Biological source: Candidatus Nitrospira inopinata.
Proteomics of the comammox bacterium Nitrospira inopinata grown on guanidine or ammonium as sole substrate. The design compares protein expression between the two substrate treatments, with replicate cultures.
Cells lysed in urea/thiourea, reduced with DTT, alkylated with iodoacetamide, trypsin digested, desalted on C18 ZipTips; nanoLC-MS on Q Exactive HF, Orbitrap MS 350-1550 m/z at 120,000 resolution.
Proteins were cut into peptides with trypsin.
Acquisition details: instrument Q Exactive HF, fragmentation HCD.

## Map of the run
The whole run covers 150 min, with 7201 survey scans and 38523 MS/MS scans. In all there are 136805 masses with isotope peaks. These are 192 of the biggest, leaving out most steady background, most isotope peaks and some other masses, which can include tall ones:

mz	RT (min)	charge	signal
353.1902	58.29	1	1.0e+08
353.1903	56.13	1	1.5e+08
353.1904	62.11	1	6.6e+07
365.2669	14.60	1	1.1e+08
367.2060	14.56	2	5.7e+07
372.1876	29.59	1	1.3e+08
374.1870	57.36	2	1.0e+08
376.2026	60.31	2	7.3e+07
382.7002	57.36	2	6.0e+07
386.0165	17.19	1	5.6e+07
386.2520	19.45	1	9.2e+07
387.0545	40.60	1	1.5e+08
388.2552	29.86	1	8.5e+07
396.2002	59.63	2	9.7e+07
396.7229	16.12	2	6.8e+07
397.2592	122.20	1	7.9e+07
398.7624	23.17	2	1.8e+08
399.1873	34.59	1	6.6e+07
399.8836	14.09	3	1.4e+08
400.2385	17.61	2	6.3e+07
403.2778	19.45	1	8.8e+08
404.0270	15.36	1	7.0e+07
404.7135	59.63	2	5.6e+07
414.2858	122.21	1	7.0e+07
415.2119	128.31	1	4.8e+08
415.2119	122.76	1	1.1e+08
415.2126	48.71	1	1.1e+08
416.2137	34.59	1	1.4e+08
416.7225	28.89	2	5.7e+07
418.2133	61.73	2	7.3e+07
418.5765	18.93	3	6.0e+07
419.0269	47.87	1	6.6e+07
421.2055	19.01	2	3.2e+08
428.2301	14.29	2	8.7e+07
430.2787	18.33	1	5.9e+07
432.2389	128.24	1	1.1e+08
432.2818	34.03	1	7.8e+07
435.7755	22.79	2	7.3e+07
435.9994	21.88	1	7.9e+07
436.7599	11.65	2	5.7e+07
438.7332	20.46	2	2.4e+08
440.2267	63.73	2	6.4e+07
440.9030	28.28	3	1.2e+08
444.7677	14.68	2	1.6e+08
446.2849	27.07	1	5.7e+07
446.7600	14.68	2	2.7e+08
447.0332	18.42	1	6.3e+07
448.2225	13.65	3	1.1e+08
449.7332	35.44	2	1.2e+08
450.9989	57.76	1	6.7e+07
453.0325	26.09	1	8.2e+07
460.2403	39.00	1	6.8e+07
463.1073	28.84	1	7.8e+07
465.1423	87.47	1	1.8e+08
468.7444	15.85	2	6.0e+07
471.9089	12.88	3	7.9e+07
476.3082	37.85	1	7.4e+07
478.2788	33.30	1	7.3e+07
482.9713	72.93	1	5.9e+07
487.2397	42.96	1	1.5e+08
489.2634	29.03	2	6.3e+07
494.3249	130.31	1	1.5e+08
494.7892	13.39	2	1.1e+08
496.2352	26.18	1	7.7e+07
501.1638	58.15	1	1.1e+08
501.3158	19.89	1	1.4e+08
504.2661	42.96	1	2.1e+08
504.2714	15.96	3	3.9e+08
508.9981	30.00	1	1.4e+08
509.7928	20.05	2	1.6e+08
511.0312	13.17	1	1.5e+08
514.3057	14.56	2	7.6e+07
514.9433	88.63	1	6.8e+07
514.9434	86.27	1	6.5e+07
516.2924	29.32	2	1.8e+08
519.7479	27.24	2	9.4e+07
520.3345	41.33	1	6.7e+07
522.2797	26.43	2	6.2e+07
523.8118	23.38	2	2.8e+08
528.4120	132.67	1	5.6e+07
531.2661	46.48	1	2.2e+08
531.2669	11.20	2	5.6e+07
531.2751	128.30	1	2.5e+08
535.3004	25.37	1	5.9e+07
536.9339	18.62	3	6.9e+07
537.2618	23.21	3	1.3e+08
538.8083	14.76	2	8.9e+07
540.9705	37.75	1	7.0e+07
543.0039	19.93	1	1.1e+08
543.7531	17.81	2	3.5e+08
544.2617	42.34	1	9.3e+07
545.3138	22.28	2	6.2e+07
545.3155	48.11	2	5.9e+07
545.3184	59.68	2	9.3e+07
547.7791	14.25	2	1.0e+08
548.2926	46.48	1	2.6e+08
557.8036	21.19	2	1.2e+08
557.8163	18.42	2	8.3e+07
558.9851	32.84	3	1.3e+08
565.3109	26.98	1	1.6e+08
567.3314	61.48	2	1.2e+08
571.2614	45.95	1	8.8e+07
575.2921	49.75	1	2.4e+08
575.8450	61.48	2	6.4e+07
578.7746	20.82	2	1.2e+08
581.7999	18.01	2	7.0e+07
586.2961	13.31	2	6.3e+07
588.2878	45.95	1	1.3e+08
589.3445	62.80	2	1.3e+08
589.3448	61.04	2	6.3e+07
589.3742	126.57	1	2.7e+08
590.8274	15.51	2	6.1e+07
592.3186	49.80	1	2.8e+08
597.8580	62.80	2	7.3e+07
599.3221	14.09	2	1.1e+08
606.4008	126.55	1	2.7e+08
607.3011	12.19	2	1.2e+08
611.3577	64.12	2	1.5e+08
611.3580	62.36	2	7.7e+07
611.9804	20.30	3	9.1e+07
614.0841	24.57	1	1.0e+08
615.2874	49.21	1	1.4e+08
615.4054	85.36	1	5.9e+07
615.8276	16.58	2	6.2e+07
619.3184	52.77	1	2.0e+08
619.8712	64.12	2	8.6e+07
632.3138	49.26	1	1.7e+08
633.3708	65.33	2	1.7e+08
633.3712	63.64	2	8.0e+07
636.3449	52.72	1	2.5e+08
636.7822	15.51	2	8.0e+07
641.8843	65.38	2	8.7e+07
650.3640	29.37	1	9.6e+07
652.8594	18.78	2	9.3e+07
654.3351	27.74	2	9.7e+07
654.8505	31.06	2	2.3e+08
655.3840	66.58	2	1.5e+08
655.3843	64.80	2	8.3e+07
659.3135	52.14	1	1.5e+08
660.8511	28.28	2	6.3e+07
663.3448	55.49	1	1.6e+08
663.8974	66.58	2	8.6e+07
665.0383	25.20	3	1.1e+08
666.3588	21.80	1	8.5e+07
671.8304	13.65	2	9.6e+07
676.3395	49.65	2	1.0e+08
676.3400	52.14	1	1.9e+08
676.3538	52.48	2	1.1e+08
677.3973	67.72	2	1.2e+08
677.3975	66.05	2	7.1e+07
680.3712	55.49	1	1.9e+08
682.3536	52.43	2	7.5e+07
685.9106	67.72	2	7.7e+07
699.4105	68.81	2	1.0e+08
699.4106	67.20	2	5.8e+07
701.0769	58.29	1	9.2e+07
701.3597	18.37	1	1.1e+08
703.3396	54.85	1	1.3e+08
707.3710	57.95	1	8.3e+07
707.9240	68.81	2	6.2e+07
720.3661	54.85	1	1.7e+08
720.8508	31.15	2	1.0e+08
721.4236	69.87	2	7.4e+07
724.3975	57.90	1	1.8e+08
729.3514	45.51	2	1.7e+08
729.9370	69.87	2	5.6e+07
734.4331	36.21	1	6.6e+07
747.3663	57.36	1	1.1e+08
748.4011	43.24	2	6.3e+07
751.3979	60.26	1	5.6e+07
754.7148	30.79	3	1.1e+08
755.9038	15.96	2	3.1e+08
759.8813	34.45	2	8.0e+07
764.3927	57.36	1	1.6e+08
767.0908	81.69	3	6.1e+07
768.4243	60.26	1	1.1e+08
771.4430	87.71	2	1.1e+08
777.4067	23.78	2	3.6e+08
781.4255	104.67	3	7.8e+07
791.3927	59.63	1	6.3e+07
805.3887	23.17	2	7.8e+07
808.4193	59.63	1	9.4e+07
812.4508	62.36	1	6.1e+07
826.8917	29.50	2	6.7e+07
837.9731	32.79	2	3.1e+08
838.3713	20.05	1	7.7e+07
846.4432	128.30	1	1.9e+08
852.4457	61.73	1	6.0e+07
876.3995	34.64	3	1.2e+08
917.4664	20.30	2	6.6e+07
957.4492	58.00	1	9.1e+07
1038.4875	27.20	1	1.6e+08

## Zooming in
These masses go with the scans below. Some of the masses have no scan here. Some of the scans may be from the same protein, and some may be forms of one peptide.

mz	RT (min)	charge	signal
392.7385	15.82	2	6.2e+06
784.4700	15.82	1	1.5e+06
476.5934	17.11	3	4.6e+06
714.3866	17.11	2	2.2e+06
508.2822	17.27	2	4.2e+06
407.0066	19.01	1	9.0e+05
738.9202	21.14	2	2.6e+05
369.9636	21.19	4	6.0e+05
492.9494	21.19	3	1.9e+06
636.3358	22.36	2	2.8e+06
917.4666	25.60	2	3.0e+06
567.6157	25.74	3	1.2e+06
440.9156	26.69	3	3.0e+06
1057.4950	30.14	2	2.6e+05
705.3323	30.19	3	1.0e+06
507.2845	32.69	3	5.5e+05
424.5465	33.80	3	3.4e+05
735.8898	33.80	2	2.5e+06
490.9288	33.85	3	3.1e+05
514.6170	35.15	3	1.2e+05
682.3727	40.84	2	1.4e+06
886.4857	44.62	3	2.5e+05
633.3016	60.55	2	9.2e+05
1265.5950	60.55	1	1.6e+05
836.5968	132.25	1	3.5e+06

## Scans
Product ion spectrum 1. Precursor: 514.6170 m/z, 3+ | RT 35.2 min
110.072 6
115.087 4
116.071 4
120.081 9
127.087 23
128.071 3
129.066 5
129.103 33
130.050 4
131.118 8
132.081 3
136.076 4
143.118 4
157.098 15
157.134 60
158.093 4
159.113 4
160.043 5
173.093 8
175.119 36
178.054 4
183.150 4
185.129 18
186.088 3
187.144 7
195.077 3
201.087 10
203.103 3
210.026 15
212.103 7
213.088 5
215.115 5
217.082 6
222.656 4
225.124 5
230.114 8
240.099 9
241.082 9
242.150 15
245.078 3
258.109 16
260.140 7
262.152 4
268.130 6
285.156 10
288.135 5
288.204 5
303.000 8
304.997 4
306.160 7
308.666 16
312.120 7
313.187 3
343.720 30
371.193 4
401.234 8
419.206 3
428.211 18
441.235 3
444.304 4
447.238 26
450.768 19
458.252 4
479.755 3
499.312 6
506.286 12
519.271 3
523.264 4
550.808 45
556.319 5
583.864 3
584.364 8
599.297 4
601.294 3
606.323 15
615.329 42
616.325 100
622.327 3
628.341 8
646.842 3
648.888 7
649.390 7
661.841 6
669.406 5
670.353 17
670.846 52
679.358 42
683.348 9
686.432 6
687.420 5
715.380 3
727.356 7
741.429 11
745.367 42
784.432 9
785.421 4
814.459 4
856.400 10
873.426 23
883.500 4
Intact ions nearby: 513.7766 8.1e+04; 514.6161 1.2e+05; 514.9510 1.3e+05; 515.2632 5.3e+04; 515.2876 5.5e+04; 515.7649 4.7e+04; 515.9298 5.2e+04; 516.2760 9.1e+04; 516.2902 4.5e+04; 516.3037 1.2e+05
Identified fragments:
| m/z | ion |
|---|---|
| 157.13 | a(2) |
| 670.85 | y(11)-NH3^2 |
| 550.81 | y(9)^2 |
| 679.36 | y(11)^2 |
| 615.33 | y(10)^2 |
| 175.12 | y(1) |
| 343.72 | y(5)^2 |
| 450.77 | y(7)^2 |
| 185.13 | b(2) |
| 670.35 | y(11)-H2O^2 |
| 606.32 | y(10)-H2O^2 |
| 506.29 | y(8)-H2O^2 |
| 856.40 | b(8) |
| 784.43 | y(6)-NH3 |
| 401.23 | y(6)^2 |
| 686.43 | y(5) |
| 288.20 | y(2) |
| 669.41 | y(5)-NH3 |
| 556.32 | y(4)-NH3 |
| 444.30 | y(3) |
| 883.50 | y(7)-NH3 |
| 222.66 | y(3)^2 |
| 158.09 | y(1)-NH3 |
| 371.19 | int LQE |
| 313.19 | b(3) |
Top candidate: ALQEAEVDLERLR 99%
Source protein: Lipopolysaccharide assembly protein A domain-containing protein (NITINOP_0776, A0A0S4KN24, Candidatus Nitrospira)

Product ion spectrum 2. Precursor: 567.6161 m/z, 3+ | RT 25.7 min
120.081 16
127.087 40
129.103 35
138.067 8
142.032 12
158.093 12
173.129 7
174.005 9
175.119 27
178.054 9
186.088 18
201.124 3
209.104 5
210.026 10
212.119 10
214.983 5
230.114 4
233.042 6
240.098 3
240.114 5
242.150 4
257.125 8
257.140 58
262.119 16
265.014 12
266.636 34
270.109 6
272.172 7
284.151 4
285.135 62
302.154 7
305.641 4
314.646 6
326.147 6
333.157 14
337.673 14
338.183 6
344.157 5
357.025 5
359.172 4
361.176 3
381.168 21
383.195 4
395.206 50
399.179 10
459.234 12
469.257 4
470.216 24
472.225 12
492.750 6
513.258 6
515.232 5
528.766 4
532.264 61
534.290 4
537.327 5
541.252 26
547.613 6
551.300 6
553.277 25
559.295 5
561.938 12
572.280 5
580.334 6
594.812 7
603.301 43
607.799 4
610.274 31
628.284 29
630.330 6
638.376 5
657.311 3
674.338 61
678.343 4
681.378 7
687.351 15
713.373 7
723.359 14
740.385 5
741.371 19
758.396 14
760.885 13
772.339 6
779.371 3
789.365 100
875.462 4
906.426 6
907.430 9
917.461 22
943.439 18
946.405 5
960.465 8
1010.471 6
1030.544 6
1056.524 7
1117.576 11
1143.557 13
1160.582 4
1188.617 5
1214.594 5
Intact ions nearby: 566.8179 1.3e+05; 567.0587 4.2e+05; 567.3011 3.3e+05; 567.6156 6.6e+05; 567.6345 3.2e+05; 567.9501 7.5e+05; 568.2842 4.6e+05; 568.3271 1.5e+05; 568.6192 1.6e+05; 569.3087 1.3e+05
Identified fragments: none
Top candidate: unknown

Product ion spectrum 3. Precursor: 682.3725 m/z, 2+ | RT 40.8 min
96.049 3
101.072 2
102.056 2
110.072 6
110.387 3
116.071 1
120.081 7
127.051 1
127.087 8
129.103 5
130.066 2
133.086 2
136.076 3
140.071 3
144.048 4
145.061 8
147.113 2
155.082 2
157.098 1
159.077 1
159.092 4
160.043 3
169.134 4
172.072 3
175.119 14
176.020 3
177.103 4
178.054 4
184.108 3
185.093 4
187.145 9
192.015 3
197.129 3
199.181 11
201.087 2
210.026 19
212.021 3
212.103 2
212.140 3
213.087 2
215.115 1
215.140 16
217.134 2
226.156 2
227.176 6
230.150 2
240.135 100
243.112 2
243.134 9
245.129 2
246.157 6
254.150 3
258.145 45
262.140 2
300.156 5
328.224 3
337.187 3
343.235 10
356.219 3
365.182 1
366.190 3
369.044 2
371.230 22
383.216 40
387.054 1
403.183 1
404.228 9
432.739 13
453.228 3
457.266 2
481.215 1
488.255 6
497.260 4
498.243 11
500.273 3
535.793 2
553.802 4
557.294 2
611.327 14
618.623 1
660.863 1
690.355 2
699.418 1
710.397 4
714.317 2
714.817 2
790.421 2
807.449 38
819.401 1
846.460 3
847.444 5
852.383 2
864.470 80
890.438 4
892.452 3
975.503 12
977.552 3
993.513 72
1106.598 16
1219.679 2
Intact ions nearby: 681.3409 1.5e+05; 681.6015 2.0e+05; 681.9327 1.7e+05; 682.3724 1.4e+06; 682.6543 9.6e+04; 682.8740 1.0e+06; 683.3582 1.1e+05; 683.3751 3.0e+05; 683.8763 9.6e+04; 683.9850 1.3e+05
Identified fragments:
| m/z | ion |
|---|---|
| 240.14 | b(2)-H2O |
| 864.47 | y(8) |
| 993.51 | y(9) |
| 258.15 | b(2) |
| 383.22 | y(3) |
| 807.45 | y(7) |
| 371.23 | b(3) |
| 215.14 | int IE-CO |
| 1106.60 | y(10) |
| 175.12 | y(1) |
| 611.33 | y(5) |
| 432.74 | y(8)^2 |
| 975.50 | y(9)-H2O |
| 498.24 | y(4) |
| 199.18 | int LI-CO |
| 343.24 | a(3) |
| 243.13 | int IE |
| 404.23 | y(7)^2 |
| 127.09 | int GP-CO |
| 145.06 | b(1) |
| 110.07 | immonium H |
| 488.26 | y(9)-H2O^2 |
| 227.18 | int LI |
| 246.16 | y(2) |
| 300.16 | int IEG |
| 847.44 | y(8)-NH3 |
| 497.26 | y(9)^2 |
| 553.80 | y(10)^2 |
| 710.40 | y(6) |
| 169.13 | int PV-CO |
| 846.46 | y(8)-H2O |
| 356.22 | int LIE |
| 197.13 | int PV |
| 500.27 | b(4) |
| 254.15 | int GPV |
| 366.19 | y(3)-NH3 |
| 790.42 | y(7)-NH3 |
| 155.08 | int GP |
| 1219.68 | y(11) |
| 102.06 | immonium E |
| 557.29 | b(5) |
| 230.15 | a(2) |
| 481.22 | y(4)-NH3 |
Top candidate: [Carbamyl]-TLIEGPVLDHAR 90%
Source protein: Acetylornithine aminotransferase (argD, A0A0S4KP51, Candidatus Nitrospira)

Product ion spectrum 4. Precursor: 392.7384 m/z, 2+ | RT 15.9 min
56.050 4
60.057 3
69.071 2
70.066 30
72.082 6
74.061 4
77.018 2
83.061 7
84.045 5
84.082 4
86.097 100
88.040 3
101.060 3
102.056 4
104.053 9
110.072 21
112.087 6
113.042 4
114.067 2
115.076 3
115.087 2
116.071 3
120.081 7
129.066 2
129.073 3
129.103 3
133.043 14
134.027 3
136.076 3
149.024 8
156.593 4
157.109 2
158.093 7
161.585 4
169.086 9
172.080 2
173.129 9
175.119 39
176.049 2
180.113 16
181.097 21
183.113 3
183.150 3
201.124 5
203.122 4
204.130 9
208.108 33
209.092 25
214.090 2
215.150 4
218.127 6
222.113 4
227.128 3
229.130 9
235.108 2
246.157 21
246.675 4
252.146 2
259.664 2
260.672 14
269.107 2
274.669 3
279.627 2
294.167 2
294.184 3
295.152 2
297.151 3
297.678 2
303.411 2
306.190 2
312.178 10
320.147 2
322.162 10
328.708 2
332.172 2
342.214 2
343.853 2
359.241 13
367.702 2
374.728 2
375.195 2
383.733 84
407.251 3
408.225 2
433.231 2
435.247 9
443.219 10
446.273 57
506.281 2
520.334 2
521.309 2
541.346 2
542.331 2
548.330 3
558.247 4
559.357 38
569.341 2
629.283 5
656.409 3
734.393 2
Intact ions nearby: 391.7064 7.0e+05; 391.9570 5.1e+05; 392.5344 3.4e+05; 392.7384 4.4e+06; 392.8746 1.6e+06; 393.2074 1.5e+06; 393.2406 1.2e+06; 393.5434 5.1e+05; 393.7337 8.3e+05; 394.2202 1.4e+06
Identified fragments:
| m/z | ion |
|---|---|
| 86.10 | immonium L/I |
| 383.73 | parent-H2O^2 |
| 446.27 | y(4) |
| 175.12 | y(1) |
| 559.36 | y(5) |
| 208.11 | b(2)-H2O |
| 70.07 | immonium P |
| 209.09 | b(2)-NH3 |
| 246.16 | y(2) |
| 359.24 | y(3) |
| 173.13 | int IS-CO |
| 229.13 | y(2)-NH3 |
| 158.09 | y(1)-NH3 |
| 112.09 | immonium R-NH3 |
| 84.05 | immonium Q-NH3 |
| 201.12 | int IS |
| 656.41 | y(6) |
| 183.11 | int IS-H2O |
| 157.11 | y(1)-H2O |
| 328.71 | y(6)^2 |
| 521.31 | b(5)-H2O |
| 542.33 | y(5)-NH3 |
| 541.35 | y(5)-H2O |
| 342.21 | y(3)-NH3 |
| 408.23 | b(4)-H2O |
Top candidate: QPISIAR 99%
Source protein: Acetylornithine aminotransferase (argD, A0A0S4KP51, Candidatus Nitrospira)

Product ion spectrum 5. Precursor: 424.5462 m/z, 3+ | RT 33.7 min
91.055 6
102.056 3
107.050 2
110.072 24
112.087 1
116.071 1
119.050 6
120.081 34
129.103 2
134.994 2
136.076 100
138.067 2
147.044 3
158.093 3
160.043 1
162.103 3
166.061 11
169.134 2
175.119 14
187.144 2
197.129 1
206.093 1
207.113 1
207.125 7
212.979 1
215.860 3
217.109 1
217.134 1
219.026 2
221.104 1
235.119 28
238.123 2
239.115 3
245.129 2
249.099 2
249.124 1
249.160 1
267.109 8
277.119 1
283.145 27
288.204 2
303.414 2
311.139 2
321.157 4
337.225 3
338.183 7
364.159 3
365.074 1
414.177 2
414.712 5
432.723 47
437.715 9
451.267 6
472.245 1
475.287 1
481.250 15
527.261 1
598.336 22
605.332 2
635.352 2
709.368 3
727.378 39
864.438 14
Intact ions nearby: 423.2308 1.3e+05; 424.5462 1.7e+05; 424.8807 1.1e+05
Identified fragments:
| m/z | ion |
|---|---|
| 136.08 | immonium Y |
| 432.72 | y(6)^2 |
| 727.38 | y(5) |
| 120.08 | immonium F |
| 235.12 | int PH |
| 283.15 | a(2) |
| 110.07 | immonium H |
| 598.34 | y(4) |
| 481.25 | y(7)^2 |
| 175.12 | y(1) |
| 864.44 | y(6) |
| 267.11 | int HE |
| 207.13 | int PH-CO |
| 338.18 | y(2) |
| 451.27 | y(3) |
| 321.16 | y(2)-NH3 |
| 709.37 | y(5)-H2O |
| 239.12 | int HE-CO |
| 158.09 | y(1)-NH3 |
| 102.06 | immonium E |
| 364.16 | int PHE |
| 249.10 | int HE-H2O |
| 311.14 | b(2) |
| 414.18 | int HEF |
| 245.13 | int FP |
| 472.25 | y(7)-H2O^2 |
| 277.12 | int EF |
| 112.09 | immonium R-NH3 |
| 217.13 | int FP-CO |
| 527.26 | int HEFL |
| 249.12 | int EF-CO |
Top candidate: YFPHEFLYR 99%
Source protein: Deoxyhypusine synthase family protein (NITINOP_0356, A0A0S4KSK9, Candidatus Nitrospira)

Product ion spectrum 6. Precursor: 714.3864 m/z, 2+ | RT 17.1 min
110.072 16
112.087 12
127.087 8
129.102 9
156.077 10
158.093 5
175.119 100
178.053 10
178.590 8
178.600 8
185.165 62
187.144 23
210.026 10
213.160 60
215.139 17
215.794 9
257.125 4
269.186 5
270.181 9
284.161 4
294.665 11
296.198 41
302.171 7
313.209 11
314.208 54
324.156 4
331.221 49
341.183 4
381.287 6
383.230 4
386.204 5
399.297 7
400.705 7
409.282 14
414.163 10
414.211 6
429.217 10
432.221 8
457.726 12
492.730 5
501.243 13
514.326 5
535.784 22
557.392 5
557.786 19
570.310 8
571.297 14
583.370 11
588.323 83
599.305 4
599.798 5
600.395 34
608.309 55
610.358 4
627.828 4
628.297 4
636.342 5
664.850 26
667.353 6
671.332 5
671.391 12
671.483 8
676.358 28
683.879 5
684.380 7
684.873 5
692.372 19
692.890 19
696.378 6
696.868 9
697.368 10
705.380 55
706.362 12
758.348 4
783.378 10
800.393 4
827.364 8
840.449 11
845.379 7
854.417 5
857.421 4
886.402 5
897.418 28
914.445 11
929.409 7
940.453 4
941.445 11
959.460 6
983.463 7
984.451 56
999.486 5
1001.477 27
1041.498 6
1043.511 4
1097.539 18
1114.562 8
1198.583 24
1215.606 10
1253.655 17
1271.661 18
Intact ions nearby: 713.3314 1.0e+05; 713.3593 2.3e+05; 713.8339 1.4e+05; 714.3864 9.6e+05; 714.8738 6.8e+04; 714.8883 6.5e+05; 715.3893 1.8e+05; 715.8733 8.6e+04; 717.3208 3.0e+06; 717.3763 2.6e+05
Identified fragments:
| m/z | ion |
|---|---|
| 175.12 | y(1) |
| 588.32 | y(4) |
| 185.17 | a(2) |
| 213.16 | b(2) |
| 984.45 | y(9)-NH3 |
| 705.38 | parent-H2O^2 |
| 608.31 | y(11)^2 |
| 314.21 | b(3) |
| 331.22 | y(2) |
| 296.20 | b(3)-H2O |
| 897.42 | y(8)-NH3 |
| 1001.48 | y(9) |
| 664.85 | y(12)^2 |
| 1198.58 | y(11)-NH3 |
| 187.14 | int LT-CO |
| 557.79 | y(10)^2 |
| 1253.66 | b(12) |
| 215.14 | int LT |
| 409.28 | b(4)-H2O |
| 571.30 | y(4)-NH3 |
| 501.24 | y(9)^2 |
| 112.09 | immonium R-NH3 |
| 457.73 | y(8)^2 |
| 840.45 | b(9) |
| 313.21 | y(2)-H2O |
| 914.45 | y(8) |
| 1215.61 | y(11) |
| 429.22 | y(7)^2 |
| 783.38 | y(6)-NH3 |
| 570.31 | y(4)-H2O |
| 1114.56 | y(10) |
| 983.46 | y(9)-H2O |
| 302.17 | int TIS |
| 400.71 | y(6)^2 |
| 414.21 | int QER |
| 158.09 | y(1)-NH3 |
| 492.73 | y(9)-NH3^2 |
| 599.80 | y(11)-NH3^2 |
| 514.33 | b(5) |
| 599.31 | y(11)-H2O^2 |
| 610.36 | b(7)-H2O |
| 284.16 | int TIS-H2O |
| 857.42 | y(7) |
Top candidate: VLTISGGPDQERR 99%
Source protein: Uncharacterized protein (NITINOP_3018, A0A0S4KZG5, Candidatus Nitrospira)

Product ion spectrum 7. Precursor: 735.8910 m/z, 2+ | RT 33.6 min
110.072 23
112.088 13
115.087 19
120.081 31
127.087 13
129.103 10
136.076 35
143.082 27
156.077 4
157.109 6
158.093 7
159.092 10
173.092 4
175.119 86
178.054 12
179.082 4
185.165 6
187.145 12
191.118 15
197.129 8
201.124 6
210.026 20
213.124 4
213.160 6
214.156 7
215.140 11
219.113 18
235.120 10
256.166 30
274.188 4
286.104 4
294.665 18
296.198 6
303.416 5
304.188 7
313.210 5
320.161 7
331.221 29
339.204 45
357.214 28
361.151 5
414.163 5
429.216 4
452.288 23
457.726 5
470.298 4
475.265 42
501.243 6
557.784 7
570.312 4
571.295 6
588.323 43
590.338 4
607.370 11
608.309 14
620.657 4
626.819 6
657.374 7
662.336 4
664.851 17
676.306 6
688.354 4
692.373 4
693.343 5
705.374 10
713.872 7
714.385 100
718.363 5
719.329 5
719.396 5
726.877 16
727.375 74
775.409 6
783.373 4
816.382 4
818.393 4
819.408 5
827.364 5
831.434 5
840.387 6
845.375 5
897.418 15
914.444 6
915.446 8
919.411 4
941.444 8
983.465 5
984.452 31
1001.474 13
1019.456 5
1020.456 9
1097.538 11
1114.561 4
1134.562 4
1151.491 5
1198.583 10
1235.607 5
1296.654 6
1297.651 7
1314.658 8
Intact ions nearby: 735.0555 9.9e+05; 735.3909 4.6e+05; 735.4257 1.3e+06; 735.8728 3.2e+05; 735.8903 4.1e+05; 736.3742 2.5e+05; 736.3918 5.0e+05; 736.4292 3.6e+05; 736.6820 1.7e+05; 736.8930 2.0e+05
Against scan 6, the neutral mass is about 43.01 Da heavier. Shared peaks include that scan's y(8), y(8)^2, y(9), y(9)^2, y(10), y(10)^2, y(11)^2 and y(12)^2. Moved by the same mass: scan 6's b(2) to 256.17, b(3) to 357.21, b(12) to 1296.65.
Identified fragments:
| m/z | ion |
|---|---|
| 175.12 | y(1) |
| 727.38 | parent-NH3^2 |
| 339.20 | b(3)-H2O |
| 588.32 | y(4) |
| 984.45 | y(9)-NH3 |
| 256.17 | b(2) |
| 331.22 | y(2) |
| 357.21 | b(3) |
| 143.08 | b(1) |
| 452.29 | b(4)-H2O |
| 115.09 | a(1) |
| 664.85 | y(12)^2 |
| 726.88 | parent-H2O^2 |
| 897.42 | y(8)-NH3 |
| 608.31 | y(11)^2 |
| 1001.47 | y(9) |
| 112.09 | immonium R-NH3 |
| 187.15 | int LT-CO |
| 215.14 | int LT |
| 1097.54 | y(10)-NH3 |
| 1198.58 | y(11)-NH3 |
| 197.13 | int LT-H2O |
| 1297.65 | b(12) 13C |
| 557.78 | y(10)^2 |
| 158.09 | y(1)-NH3 |
| 1296.65 | b(12) |
| 914.44 | y(8) |
| 201.12 | int IS |
| 571.30 | y(4)-NH3 |
| 501.24 | y(9)^2 |
| 157.11 | y(1)-H2O |
| 457.73 | y(8)^2 |
| 983.47 | y(9)-H2O |
| 313.21 | y(2)-H2O |
| 783.37 | y(6)-NH3 |
| 470.30 | b(4) |
| 1114.56 | y(10) |
| 429.22 | y(7)^2 |
| 570.31 | y(4)-H2O |
Top candidate: [Carbamyl]-VLTISGGPDQERR 90%
Source protein: Uncharacterized protein (NITINOP_3018, A0A0S4KZG5, Candidatus Nitrospira)

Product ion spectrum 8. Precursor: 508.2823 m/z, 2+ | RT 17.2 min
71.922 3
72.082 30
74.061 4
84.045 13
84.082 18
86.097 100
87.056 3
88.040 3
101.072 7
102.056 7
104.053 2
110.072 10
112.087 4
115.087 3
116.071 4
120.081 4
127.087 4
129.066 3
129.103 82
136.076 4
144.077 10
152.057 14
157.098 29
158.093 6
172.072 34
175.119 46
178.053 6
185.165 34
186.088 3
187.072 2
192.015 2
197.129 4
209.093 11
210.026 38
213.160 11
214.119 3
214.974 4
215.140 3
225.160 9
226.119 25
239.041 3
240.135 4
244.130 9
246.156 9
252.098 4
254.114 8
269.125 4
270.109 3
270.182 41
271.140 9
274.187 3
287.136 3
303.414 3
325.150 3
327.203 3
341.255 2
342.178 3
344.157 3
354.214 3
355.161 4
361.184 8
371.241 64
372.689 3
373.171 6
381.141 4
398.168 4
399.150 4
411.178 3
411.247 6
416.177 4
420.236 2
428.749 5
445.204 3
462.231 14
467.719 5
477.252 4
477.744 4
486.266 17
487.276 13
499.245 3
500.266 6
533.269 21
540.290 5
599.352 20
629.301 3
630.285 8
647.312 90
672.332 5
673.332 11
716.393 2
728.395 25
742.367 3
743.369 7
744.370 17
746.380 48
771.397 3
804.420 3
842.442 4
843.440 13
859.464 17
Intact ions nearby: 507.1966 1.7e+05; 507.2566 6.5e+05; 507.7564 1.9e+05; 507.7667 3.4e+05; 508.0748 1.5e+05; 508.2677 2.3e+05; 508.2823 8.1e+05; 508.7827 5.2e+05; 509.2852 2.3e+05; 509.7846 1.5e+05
Identified fragments:
| m/z | ion |
|---|---|
| 86.10 | immonium L/I |
| 647.31 | y(6) |
| 129.10 | a(2) |
| 746.38 | y(7) |
| 175.12 | y(1) |
| 270.18 | b(3) |
| 185.17 | int VL-CO |
| 72.08 | immonium V |
| 157.10 | b(2) |
| 533.27 | y(5) |
| 859.46 | y(8) |
| 462.23 | y(4) |
| 84.05 | immonium E-H2O |
| 213.16 | int VL |
| 630.29 | y(6)-NH3 |
| 361.18 | y(3) |
| 102.06 | immonium E |
| 158.09 | y(1)-NH3 |
| 112.09 | immonium R-NH3 |
| 842.44 | y(8)-NH3 |
| 74.06 | immonium T |
| 344.16 | y(3)-NH3 |
| 214.12 | int VN |
| 287.14 | y(2)-NH3 |
| 629.30 | y(6)-H2O |
| 87.06 | immonium N |
| 445.20 | y(4)-NH3 |
| 327.20 | int LVN |
| 186.09 | int NA |
| 187.07 | int GE |
Top candidate: GVLVNATGER 99%
Source protein: Acetylornithine aminotransferase (argD, A0A0S4KP51, Candidatus Nitrospira)

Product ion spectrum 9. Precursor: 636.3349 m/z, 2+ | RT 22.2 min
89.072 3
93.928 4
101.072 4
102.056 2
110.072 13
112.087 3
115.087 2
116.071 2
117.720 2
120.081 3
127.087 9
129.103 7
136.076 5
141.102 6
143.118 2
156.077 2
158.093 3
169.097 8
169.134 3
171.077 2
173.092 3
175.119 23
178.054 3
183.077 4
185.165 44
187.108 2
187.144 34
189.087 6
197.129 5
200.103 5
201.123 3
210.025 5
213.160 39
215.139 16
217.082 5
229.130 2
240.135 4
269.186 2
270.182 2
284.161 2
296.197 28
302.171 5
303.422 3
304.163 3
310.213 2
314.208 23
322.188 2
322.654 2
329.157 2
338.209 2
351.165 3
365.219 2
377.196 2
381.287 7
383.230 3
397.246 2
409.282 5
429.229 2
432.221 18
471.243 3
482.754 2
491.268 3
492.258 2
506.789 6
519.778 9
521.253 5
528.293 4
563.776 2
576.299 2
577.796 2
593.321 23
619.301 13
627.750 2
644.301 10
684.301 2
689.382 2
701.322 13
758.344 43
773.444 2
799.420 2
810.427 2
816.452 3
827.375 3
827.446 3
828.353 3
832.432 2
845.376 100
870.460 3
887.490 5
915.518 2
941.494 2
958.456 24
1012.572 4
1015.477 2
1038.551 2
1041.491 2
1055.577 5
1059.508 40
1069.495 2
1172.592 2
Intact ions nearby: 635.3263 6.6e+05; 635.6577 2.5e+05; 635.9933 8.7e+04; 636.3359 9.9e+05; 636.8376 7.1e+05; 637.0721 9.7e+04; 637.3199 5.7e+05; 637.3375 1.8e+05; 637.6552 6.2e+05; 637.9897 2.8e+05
Against scan 6, this peptide measures about 156.10 Da lighter. Recurring here: scan 6's b(2), b(3) and y(1). Moved by the same mass, divided by the ion's charge: that scan's y(4) to 432.22 (y(3) here), y(7) to 701.32 (y(6) here), y(7)^2 to 351.17 (y(6)^2 here), y(8) to 758.34 (y(7) here), y(9) to 845.38 (y(8) here).
Identified fragments:
| m/z | ion |
|---|---|
| 845.38 | y(8) |
| 185.17 | a(2) |
| 758.34 | y(7) |
| 1059.51 | y(10) |
| 213.16 | b(2) |
| 187.14 | int LT-CO |
| 296.20 | b(3)-H2O |
| 958.46 | y(9) |
| 175.12 | y(1) |
| 314.21 | b(3) |
| 432.22 | y(3) |
| 215.14 | int LT |
| 701.32 | y(6) |
| 644.30 | y(5) |
| 521.25 | y(10)-H2O^2 |
| 302.17 | int TIS |
| 197.13 | int LT-H2O |
| 409.28 | b(4)-H2O |
| 101.07 | immonium Q |
| 351.17 | y(6)^2 |
| 201.12 | int IS |
| 158.09 | y(1)-NH3 |
| 828.35 | y(8)-NH3 |
| 112.09 | immonium R-NH3 |
| 304.16 | y(2) |
| 577.80 | y(11)-H2O^2 |
| 284.16 | int TIS-H2O |
| 1172.59 | y(11) |
| 102.06 | immonium E |
| 1041.49 | y(10)-H2O |
| 684.30 | y(6)-NH3 |
Top candidate: VLTISGGPDQER 99%
Source protein: Uncharacterized protein (NITINOP_3018, A0A0S4KZG5, Candidatus Nitrospira)

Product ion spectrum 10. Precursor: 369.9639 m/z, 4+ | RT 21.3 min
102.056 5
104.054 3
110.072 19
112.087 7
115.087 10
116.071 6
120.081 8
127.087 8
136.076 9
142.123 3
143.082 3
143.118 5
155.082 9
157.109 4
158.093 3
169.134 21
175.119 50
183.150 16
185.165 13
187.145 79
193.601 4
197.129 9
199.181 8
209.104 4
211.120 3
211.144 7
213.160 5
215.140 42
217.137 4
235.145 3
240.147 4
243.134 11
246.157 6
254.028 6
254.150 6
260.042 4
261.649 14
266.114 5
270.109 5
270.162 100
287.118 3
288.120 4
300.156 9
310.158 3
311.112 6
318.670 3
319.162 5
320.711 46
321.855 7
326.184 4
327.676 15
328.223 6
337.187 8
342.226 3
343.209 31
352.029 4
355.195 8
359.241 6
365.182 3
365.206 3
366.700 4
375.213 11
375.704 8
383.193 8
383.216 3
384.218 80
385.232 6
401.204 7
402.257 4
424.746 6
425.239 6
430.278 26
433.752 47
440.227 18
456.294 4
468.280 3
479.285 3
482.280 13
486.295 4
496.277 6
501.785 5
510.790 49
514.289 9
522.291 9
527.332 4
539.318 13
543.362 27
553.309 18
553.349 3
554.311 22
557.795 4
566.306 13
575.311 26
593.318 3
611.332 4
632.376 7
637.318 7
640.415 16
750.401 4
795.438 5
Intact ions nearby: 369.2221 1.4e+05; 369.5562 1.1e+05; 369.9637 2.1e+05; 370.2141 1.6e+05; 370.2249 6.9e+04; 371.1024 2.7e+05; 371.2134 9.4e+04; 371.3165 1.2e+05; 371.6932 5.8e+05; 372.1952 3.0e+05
Identified fragments:
| m/z | ion |
|---|---|
| 270.16 | y(4)^2 |
| 384.22 | y(6)^2 |
| 187.15 | a(2) |
| 175.12 | y(1) |
| 510.79 | y(9)^2 |
| 433.75 | y(7)^2 |
| 215.14 | b(2) |
| 575.31 | y(10)^2 |
| 110.07 | immonium H |
| 327.68 | y(5)^2 |
| 261.65 | y(4)-NH3^2 |
| 566.31 | y(10)-H2O^2 |
| 185.17 | int VL-CO |
| 482.28 | y(8)^2 |
| 539.32 | y(4) |
| 375.21 | y(6)-H2O^2 |
| 243.13 | int IE |
| 197.13 | b(2)-H2O |
| 522.29 | y(4)-NH3 |
| 514.29 | b(5) |
| 155.08 | int GP |
| 300.16 | int IEG |
| 375.70 | y(6)-NH3^2 |
| 127.09 | int GP-CO |
| 383.19 | int EGPV |
| 637.32 | y(5)-NH3 |
| 112.09 | immonium R-NH3 |
| 321.86 | y(8)^3 |
| 254.15 | int GPV |
| 425.24 | y(7)-NH3^2 |
| 496.28 | b(5)-H2O |
| 424.75 | y(7)-H2O^2 |
| 328.22 | b(3) |
| 385.23 | y(3)-NH3 |
| 501.79 | y(9)-H2O^2 |
| 319.16 | y(5)-NH3^2 |
| 213.16 | int VL |
| 102.06 | immonium E |
| 750.40 | y(6)-NH3 |
| 402.26 | y(3) |
| 157.11 | y(1)-H2O |
| 209.10 | int HA |
| 486.30 | a(5) |
| 365.21 | int HAR |
| 158.09 | y(1)-NH3 |
| 318.67 | y(5)-H2O^2 |
Top candidate: TLIEGPVLDHARR 99%
Source protein: Acetylornithine aminotransferase (argD, A0A0S4KP51, Candidatus Nitrospira)

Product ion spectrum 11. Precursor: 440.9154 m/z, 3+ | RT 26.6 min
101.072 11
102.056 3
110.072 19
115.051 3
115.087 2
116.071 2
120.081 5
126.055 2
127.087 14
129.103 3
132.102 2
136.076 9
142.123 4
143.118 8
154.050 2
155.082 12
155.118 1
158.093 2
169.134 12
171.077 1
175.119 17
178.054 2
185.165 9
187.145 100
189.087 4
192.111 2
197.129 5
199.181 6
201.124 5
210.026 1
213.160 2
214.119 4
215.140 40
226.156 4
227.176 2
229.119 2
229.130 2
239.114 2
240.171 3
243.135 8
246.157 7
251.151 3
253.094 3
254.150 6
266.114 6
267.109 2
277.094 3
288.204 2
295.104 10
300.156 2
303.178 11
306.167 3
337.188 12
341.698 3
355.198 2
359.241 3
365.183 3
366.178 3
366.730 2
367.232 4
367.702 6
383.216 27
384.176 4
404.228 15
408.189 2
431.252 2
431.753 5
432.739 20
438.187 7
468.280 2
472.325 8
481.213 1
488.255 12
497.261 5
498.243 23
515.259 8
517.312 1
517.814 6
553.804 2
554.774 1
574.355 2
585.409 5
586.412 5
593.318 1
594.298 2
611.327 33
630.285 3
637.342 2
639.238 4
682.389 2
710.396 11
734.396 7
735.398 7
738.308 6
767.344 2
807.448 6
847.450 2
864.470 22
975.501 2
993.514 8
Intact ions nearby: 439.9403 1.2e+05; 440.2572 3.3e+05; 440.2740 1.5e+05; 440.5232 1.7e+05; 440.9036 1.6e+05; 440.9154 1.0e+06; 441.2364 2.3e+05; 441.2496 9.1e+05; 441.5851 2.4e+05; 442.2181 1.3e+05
Relative to scan 3, this peptide measures about 43.01 Da lighter. Shared peaks include that scan's y(5), y(7), y(7)^2, y(8), y(8)^2, y(9), y(9)^2 and y(10)^2. Moved by the same mass: scan 3's b(2) to 215.14.
Identified fragments:
| m/z | ion |
|---|---|
| 187.15 | a(2) |
| 215.14 | b(2) |
| 611.33 | y(5) |
| 383.22 | y(3) |
| 498.24 | y(4) |
| 864.47 | y(8) |
| 432.74 | y(8)^2 |
| 110.07 | immonium H |
| 175.12 | y(1) |
| 404.23 | y(7)^2 |
| 127.09 | int GP-CO |
| 155.08 | int GP |
| 488.26 | y(9)-H2O^2 |
| 185.17 | int VL-CO |
| 243.14 | int IE |
| 993.51 | y(9) |
| 246.16 | y(2) |
| 254.15 | int GPV |
| 199.18 | int LI-CO |
| 807.45 | y(7) |
| 197.13 | b(2)-H2O |
| 201.12 | int LD-CO |
| 497.26 | y(9)^2 |
| 367.23 | int GPVL |
| 366.18 | int LDH |
| 253.09 | int DH |
| 306.17 | y(5)^2 |
| 102.06 | immonium E |
| 229.12 | int LD |
| 300.16 | int IEG |
| 213.16 | int VL |
| 594.30 | y(5)-NH3 |
| 192.11 | y(3)^2 |
| 975.50 | y(9)-H2O |
| 158.09 | y(1)-NH3 |
| 227.18 | int LI |
| 847.45 | y(8)-NH3 |
| 229.13 | y(2)-NH3 |
| 553.80 | y(10)^2 |
| 481.21 | y(4)-NH3 |
Top candidate: TLIEGPVLDHAR 99%
Source protein: Acetylornithine aminotransferase (argD, A0A0S4KP51, Candidatus Nitrospira)

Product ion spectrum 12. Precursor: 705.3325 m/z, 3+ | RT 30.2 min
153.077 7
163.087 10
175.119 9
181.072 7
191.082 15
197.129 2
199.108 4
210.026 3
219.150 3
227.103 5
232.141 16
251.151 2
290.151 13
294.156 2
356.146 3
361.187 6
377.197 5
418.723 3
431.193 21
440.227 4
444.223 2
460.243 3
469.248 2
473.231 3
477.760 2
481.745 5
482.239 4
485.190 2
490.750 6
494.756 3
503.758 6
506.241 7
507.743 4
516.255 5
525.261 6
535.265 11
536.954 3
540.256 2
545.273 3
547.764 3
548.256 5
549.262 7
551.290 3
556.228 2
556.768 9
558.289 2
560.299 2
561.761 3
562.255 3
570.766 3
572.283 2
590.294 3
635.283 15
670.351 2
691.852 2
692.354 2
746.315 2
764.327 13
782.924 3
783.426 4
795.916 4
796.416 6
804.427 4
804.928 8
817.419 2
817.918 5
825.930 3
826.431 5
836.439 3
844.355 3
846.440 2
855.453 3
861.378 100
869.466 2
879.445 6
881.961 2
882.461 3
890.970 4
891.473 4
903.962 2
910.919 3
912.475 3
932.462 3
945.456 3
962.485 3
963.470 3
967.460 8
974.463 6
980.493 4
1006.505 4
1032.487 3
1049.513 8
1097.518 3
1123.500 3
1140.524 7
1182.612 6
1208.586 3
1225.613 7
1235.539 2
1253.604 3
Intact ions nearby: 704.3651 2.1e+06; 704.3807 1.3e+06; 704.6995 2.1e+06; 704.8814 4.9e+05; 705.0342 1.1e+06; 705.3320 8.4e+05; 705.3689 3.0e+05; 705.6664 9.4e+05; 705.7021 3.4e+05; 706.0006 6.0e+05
Identified fragments:
| m/z | ion |
|---|---|
| 861.38 | y(7) |
| 431.19 | y(7)^2 |
| 635.28 | y(5) |
| 764.33 | y(6) |
| 175.12 | y(1) |
| 967.46 | y(16)^2 |
| 181.07 | b(1) |
| 506.24 | y(4) |
| 1225.61 | a(10) |
| 153.08 | a(1) |
| 1140.52 | b(9) |
| 490.75 | b(8)^2 |
| 974.46 | y(8) |
| 879.45 | b(7) |
| 481.75 | b(8)-H2O^2 |
| 227.10 | int PE |
| 377.20 | y(3) |
| 199.11 | int PE-CO |
| 980.49 | b(8) |
| 440.23 | b(7)^2 |
| 482.24 | b(8)-NH3^2 |
| 963.47 | b(8)-NH3 |
| 910.92 | y(15)^2 |
| 962.49 | b(8)-H2O |
| 844.36 | y(7)-NH3 |
| 562.26 | b(9)-NH3^2 |
| 1123.50 | b(9)-NH3 |
| 1253.60 | b(10) |
| 561.76 | b(9)-H2O^2 |
| 570.77 | b(9)^2 |
| 356.15 | int PEE |
| 1235.54 | y(10) |
| 746.32 | y(6)-H2O |
| 294.16 | b(2) |
| 485.19 | int PEEE |
| 556.23 | int PEEEA |
Top candidate: [Carbamyl]-HLNRVTDTC[Carbamidomethyl]IPEEEAMR 85%
Source protein: Deoxyhypusine synthase family protein (NITINOP_0356, A0A0S4KSK9, Candidatus Nitrospira)

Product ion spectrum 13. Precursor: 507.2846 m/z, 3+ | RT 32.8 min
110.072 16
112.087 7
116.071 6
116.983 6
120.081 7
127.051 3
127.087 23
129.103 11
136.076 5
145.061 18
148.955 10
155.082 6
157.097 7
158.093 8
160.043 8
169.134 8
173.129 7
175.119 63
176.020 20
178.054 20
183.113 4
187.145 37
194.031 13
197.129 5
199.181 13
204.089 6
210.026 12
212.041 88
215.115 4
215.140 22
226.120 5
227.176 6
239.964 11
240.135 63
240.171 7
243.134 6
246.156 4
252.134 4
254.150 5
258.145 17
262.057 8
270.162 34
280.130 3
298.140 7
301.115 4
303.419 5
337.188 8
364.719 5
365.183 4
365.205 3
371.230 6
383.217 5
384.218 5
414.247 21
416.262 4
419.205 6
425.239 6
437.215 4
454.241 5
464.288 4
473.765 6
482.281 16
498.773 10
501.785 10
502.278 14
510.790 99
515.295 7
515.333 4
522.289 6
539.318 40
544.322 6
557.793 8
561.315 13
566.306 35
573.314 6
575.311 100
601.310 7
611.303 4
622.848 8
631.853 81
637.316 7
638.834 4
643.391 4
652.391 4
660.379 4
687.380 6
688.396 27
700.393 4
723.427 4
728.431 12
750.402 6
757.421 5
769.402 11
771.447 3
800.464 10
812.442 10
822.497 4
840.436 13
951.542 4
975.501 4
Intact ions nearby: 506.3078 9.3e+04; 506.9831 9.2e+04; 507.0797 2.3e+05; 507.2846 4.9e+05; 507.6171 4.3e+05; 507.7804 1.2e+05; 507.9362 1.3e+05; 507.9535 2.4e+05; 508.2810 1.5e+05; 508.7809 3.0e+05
Relative to scan 10, the neutral mass is about 43.01 Da heavier. Recurring here: that scan's y(1), y(4), y(4)^2, y(6)^2, y(8)^2, y(9)^2 and y(10)^2. Moved by the same mass: scan 10's b(2) to 258.15, b(3) to 371.23.
Identified fragments:
| m/z | ion |
|---|---|
| 575.31 | y(10)^2 |
| 510.79 | y(9)^2 |
| 631.85 | y(11)^2 |
| 240.14 | b(2)-H2O |
| 175.12 | y(1) |
| 539.32 | y(4) |
| 566.31 | y(10)-H2O^2 |
| 270.16 | y(4)^2 |
| 688.40 | y(12)^2 |
| 127.09 | int GP-CO |
| 215.14 | int IE-CO |
| 145.06 | b(1) |
| 258.15 | b(2) |
| 110.07 | immonium H |
| 482.28 | y(8)^2 |
| 502.28 | y(9)-NH3^2 |
| 199.18 | int LI-CO |
| 501.79 | y(9)-H2O^2 |
| 169.13 | int PV-CO |
| 622.85 | y(11)-H2O^2 |
| 158.09 | y(1)-NH3 |
| 112.09 | immonium R-NH3 |
| 637.32 | y(5)-NH3 |
| 522.29 | y(4)-NH3 |
| 243.13 | int IE |
| 155.08 | int GP |
| 473.77 | y(8)-NH3^2 |
| 425.24 | y(7)-NH3^2 |
| 227.18 | int LI |
| 371.23 | b(3) |
| 750.40 | y(6)-NH3 |
| 384.22 | y(6)^2 |
| 197.13 | int PV |
| 254.15 | int GPV |
| 437.22 | int LDHA |
| 365.21 | int HAR |
Top candidate: [Carbamyl]-TLIEGPVLDHARR 90%
Source protein: Acetylornithine aminotransferase (argD, A0A0S4KP51, Candidatus Nitrospira)

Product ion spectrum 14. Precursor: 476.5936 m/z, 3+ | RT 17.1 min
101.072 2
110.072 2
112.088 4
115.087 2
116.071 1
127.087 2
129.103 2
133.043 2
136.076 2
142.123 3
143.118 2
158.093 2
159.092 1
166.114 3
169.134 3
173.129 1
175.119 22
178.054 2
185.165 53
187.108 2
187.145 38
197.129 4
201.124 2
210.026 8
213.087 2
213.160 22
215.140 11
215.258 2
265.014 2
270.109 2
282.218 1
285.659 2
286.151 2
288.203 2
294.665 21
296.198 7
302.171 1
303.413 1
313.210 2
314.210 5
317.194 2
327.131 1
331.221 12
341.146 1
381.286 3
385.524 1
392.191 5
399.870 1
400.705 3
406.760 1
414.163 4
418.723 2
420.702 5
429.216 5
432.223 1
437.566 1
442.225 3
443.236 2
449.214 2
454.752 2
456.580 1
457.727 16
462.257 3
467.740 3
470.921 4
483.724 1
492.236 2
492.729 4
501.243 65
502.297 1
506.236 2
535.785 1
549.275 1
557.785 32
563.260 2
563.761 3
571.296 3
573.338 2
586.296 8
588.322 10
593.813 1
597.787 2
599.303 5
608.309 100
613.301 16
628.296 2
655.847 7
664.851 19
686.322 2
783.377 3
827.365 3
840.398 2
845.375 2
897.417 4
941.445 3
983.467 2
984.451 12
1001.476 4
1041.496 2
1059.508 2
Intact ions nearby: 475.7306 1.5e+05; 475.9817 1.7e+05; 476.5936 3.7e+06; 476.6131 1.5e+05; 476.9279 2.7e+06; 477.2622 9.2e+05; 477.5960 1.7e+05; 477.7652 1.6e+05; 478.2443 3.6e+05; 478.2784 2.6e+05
The same neutral mass as scan 6, in a different charge state and at about the same time. Recurring here: scan 6's y(6)^2, y(7)^2, y(8)^2, y(9), y(9)^2, y(10)^2, y(11)^2 and y(12)^2.
Identified fragments:
| m/z | ion |
|---|---|
| 608.31 | y(11)^2 |
| 501.24 | y(9)^2 |
| 185.17 | a(2) |
| 187.15 | int LT-CO |
| 557.79 | y(10)^2 |
| 175.12 | y(1) |
| 213.16 | b(2) |
| 294.67 | y(4)^2 |
| 664.85 | y(12)^2 |
| 457.73 | y(8)^2 |
| 331.22 | y(2) |
| 984.45 | y(9)-NH3 |
| 215.14 | int LT |
| 588.32 | y(4) |
| 296.20 | b(3)-H2O |
| 655.85 | y(12)-H2O^2 |
| 429.22 | y(7)^2 |
| 599.30 | y(11)-H2O^2 |
| 314.21 | b(3) |
| 420.70 | y(7)-NH3^2 |
| 392.19 | y(6)-NH3^2 |
| 197.13 | int LT-H2O |
| 112.09 | immonium R-NH3 |
| 492.73 | y(9)-NH3^2 |
| 1001.48 | y(9) |
| 470.92 | parent-NH3^3 |
| 897.42 | y(8)-NH3 |
| 166.11 | y(2)^2 |
| 400.71 | y(6)^2 |
| 571.30 | y(4)-NH3 |
| 783.38 | y(6)-NH3 |
| 213.09 | int PD |
| 101.07 | immonium Q |
| 313.21 | y(2)-H2O |
| 840.40 | y(7)-NH3 |
| 449.21 | y(8)-NH3^2 |
| 492.24 | y(9)-H2O^2 |
| 286.15 | y(4)-NH3^2 |
| 270.11 | int GPD |
| 201.12 | int IS |
| 443.24 | y(3)-NH3 |
| 686.32 | y(5)-NH3 |
| 983.47 | y(9)-H2O |
| 158.09 | y(1)-NH3 |
| 285.66 | y(4)-H2O^2 |
| 302.17 | int TIS |
| 173.13 | int IS-CO |
| 549.28 | y(10)-NH3^2 |
| 327.13 | int GGPD |
| 341.15 | int PDQ |
Top candidate: VLTISGGPDQERR 99%
Source protein: Uncharacterized protein (NITINOP_3018, A0A0S4KZG5, Candidatus Nitrospira)

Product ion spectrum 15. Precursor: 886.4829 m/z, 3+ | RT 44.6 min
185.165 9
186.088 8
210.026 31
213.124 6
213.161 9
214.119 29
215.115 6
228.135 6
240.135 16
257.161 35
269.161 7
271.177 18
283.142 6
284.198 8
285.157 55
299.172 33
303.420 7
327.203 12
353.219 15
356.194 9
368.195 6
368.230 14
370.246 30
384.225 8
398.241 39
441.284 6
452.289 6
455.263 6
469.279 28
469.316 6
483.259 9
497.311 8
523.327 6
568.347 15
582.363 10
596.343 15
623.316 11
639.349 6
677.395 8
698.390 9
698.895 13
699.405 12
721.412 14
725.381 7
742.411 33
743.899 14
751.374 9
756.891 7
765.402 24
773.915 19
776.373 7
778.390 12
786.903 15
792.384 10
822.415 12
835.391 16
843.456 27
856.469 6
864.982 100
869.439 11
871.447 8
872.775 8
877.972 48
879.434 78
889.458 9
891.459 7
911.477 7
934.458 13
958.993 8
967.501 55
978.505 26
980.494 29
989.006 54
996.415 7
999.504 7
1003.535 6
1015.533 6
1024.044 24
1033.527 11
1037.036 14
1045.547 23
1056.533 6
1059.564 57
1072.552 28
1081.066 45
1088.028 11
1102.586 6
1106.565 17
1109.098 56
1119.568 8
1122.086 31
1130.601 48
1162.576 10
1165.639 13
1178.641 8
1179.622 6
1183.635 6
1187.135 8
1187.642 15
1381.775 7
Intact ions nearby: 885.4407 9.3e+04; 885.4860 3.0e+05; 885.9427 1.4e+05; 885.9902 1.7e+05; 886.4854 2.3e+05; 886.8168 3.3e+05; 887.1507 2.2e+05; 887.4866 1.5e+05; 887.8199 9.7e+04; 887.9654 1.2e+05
Identified fragments:
| m/z | ion |
|---|---|
| 879.43 | y(8) |
| 285.16 | b(4) |
| 989.01 | y(17)^2 |
| 1130.60 | y(20)^2 |
| 1081.07 | y(19)^2 |
| 398.24 | b(5) |
| 257.16 | a(4) |
| 299.17 | int GGAI |
| 1122.09 | y(20)-NH3^2 |
| 370.25 | a(5) |
| 980.49 | y(17)-NH3^2 |
| 214.12 | b(3) |
| 1072.55 | y(19)-NH3^2 |
| 978.51 | y(9) |
| 1045.55 | y(18)^2 |
| 1106.57 | y(10) |
| 1187.64 | y(21)^2 13C |
| 568.35 | b(7) |
| 1037.04 | y(18)-NH3^2 |
| 822.42 | y(7) |
| 623.32 | y(5) |
| 751.37 | y(6) |
| 356.19 | int QVGA |
| 186.09 | int GGA |
| 284.20 | int AIV |
| 497.31 | b(6) |
| 1187.14 | y(21)^2 |
| 469.32 | a(6) |
| 228.14 | int VGA |
Top candidate: VGGAIVALPMRDTVK[Carbamyl]QVGAQGYVER 85%
Source protein: 2-C-methyl-D-erythritol 4-phosphate cytidylyltransferase (ispD, A0A0S4KW53, Candidatus Nitrospira)

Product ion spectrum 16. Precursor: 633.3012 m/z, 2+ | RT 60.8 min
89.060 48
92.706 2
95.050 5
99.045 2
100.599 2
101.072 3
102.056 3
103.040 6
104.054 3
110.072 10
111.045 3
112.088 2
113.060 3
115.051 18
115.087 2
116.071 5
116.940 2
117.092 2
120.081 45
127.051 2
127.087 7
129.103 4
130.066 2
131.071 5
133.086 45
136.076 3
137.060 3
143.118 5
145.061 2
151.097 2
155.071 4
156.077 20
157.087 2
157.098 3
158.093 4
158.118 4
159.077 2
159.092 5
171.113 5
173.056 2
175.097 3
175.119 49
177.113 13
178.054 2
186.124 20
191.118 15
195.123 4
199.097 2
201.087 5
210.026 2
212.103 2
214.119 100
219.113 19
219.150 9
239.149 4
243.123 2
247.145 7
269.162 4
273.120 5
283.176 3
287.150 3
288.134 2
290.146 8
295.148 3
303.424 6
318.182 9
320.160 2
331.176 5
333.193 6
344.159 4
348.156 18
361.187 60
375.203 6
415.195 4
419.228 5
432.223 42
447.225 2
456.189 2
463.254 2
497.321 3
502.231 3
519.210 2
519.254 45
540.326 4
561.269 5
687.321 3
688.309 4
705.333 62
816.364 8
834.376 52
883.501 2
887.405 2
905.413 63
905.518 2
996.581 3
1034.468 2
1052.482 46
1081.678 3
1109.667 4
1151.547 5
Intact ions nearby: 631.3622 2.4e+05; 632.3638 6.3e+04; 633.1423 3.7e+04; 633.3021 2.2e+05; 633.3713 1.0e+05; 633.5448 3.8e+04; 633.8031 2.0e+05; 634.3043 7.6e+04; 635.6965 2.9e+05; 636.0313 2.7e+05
Identified fragments:
| m/z | ion |
|---|---|
| 214.12 | b(2) |
| 905.41 | b(8) |
| 705.33 | y(6) |
| 361.19 | b(3) |
| 834.38 | b(7) |
| 175.12 | y(1) |
| 1052.48 | y(9) |
| 120.08 | immonium F |
| 519.25 | y(5) |
| 432.22 | b(4) |
| 186.12 | a(2) |
| 219.11 | int FA |
| 115.05 | b(1) |
| 348.16 | int FAE |
| 191.12 | int FA-CO |
| 318.18 | int VFA |
| 219.15 | int VF-CO |
| 290.15 | y(2) |
| 816.36 | b(7)-H2O |
| 247.15 | int VF |
| 333.19 | a(3) |
| 561.27 | b(5) |
| 1151.55 | y(10) |
| 201.09 | int AE |
| 273.12 | y(2)-NH3 |
| 159.09 | immonium W |
| 158.09 | y(1)-NH3 |
| 415.20 | y(4)-NH3 |
| 344.16 | y(3)-NH3 |
| 688.31 | y(6)-NH3 |
| 102.06 | immonium E |
| 502.23 | y(5)-NH3 |
| 687.32 | y(6)-H2O |
| 112.09 | immonium R-NH3 |
| 887.41 | b(8)-H2O |
| 1034.47 | y(9)-H2O |
| 159.08 | int SA |
| 447.23 | int VFAE |
Top candidate: [Carbamyl]-AVFAEWSAADR 90%
Source protein: Deoxyhypusine synthase family protein (NITINOP_0356, A0A0S4KSK9, Candidatus Nitrospira)

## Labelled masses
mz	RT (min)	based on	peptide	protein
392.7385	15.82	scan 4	QPISIAR	argD
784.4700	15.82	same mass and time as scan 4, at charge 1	QPISIAR	argD
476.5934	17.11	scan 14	VLTISGGPDQERR	Uncharacterized protein (A0A0S4KZG5)
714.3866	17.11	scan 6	VLTISGGPDQERR	Uncharacterized protein (A0A0S4KZG5)
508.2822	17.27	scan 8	GVLVNATGER	argD
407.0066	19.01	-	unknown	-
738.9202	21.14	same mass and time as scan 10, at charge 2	TLIEGPVLDHARR	argD
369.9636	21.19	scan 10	TLIEGPVLDHARR	argD
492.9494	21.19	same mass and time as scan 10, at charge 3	TLIEGPVLDHARR	argD
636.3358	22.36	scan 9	VLTISGGPDQER	Uncharacterized protein (A0A0S4KZG5)
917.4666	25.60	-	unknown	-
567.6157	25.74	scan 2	unknown	-
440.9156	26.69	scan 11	TLIEGPVLDHAR	argD
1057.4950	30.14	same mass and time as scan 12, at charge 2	[Carbamyl]-HLNRVTDTC[Carbamidomethyl]IPEEEAMR	Deoxyhypusine synthase family protein (A0A0S4KSK9)
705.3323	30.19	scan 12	[Carbamyl]-HLNRVTDTC[Carbamidomethyl]IPEEEAMR	Deoxyhypusine synthase family protein (A0A0S4KSK9)
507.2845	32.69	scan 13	[Carbamyl]-TLIEGPVLDHARR	argD
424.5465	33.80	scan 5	YFPHEFLYR	Deoxyhypusine synthase family protein (A0A0S4KSK9)
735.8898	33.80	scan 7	[Carbamyl]-VLTISGGPDQERR	Uncharacterized protein (A0A0S4KZG5)
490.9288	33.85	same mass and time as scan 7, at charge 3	[Carbamyl]-VLTISGGPDQERR	Uncharacterized protein (A0A0S4KZG5)
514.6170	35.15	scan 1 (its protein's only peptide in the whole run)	ALQEAEVDLERLR	Lipopolysaccharide assembly protein A domain-containing protein (A0A0S4KN24) (rests on one peptide)
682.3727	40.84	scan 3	[Carbamyl]-TLIEGPVLDHAR	argD
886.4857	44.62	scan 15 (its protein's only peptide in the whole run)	VGGAIVALPMRDTVK[Carbamyl]QVGAQGYVER	ispD (rests on one peptide)
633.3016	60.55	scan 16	[Carbamyl]-AVFAEWSAADR	Deoxyhypusine synthase family protein (A0A0S4KSK9)
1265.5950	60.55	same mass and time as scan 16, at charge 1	[Carbamyl]-AVFAEWSAADR	Deoxyhypusine synthase family protein (A0A0S4KSK9)
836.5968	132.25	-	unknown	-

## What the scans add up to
- Scans 3, 4, 8, 10, 11 and 13: 4 peptides of Acetylornithine aminotransferase (argD, A0A0S4KP51, Candidatus Nitrospira). These scans cover residues 21-27, 298-310 and 358-367 of its 405 residues.
- Scans 5, 12 and 16: 3 peptides of Deoxyhypusine synthase family protein (NITINOP_0356, A0A0S4KSK9, Candidatus Nitrospira). These scans cover residues 124-140, 145-155 and 160-168 of its 340 residues.
- Scans 6, 7, 9 and 14: 2 peptides of Uncharacterized protein (NITINOP_3018, A0A0S4KZG5, Candidatus Nitrospira). These scans cover residues 92-104 of its 111 residues.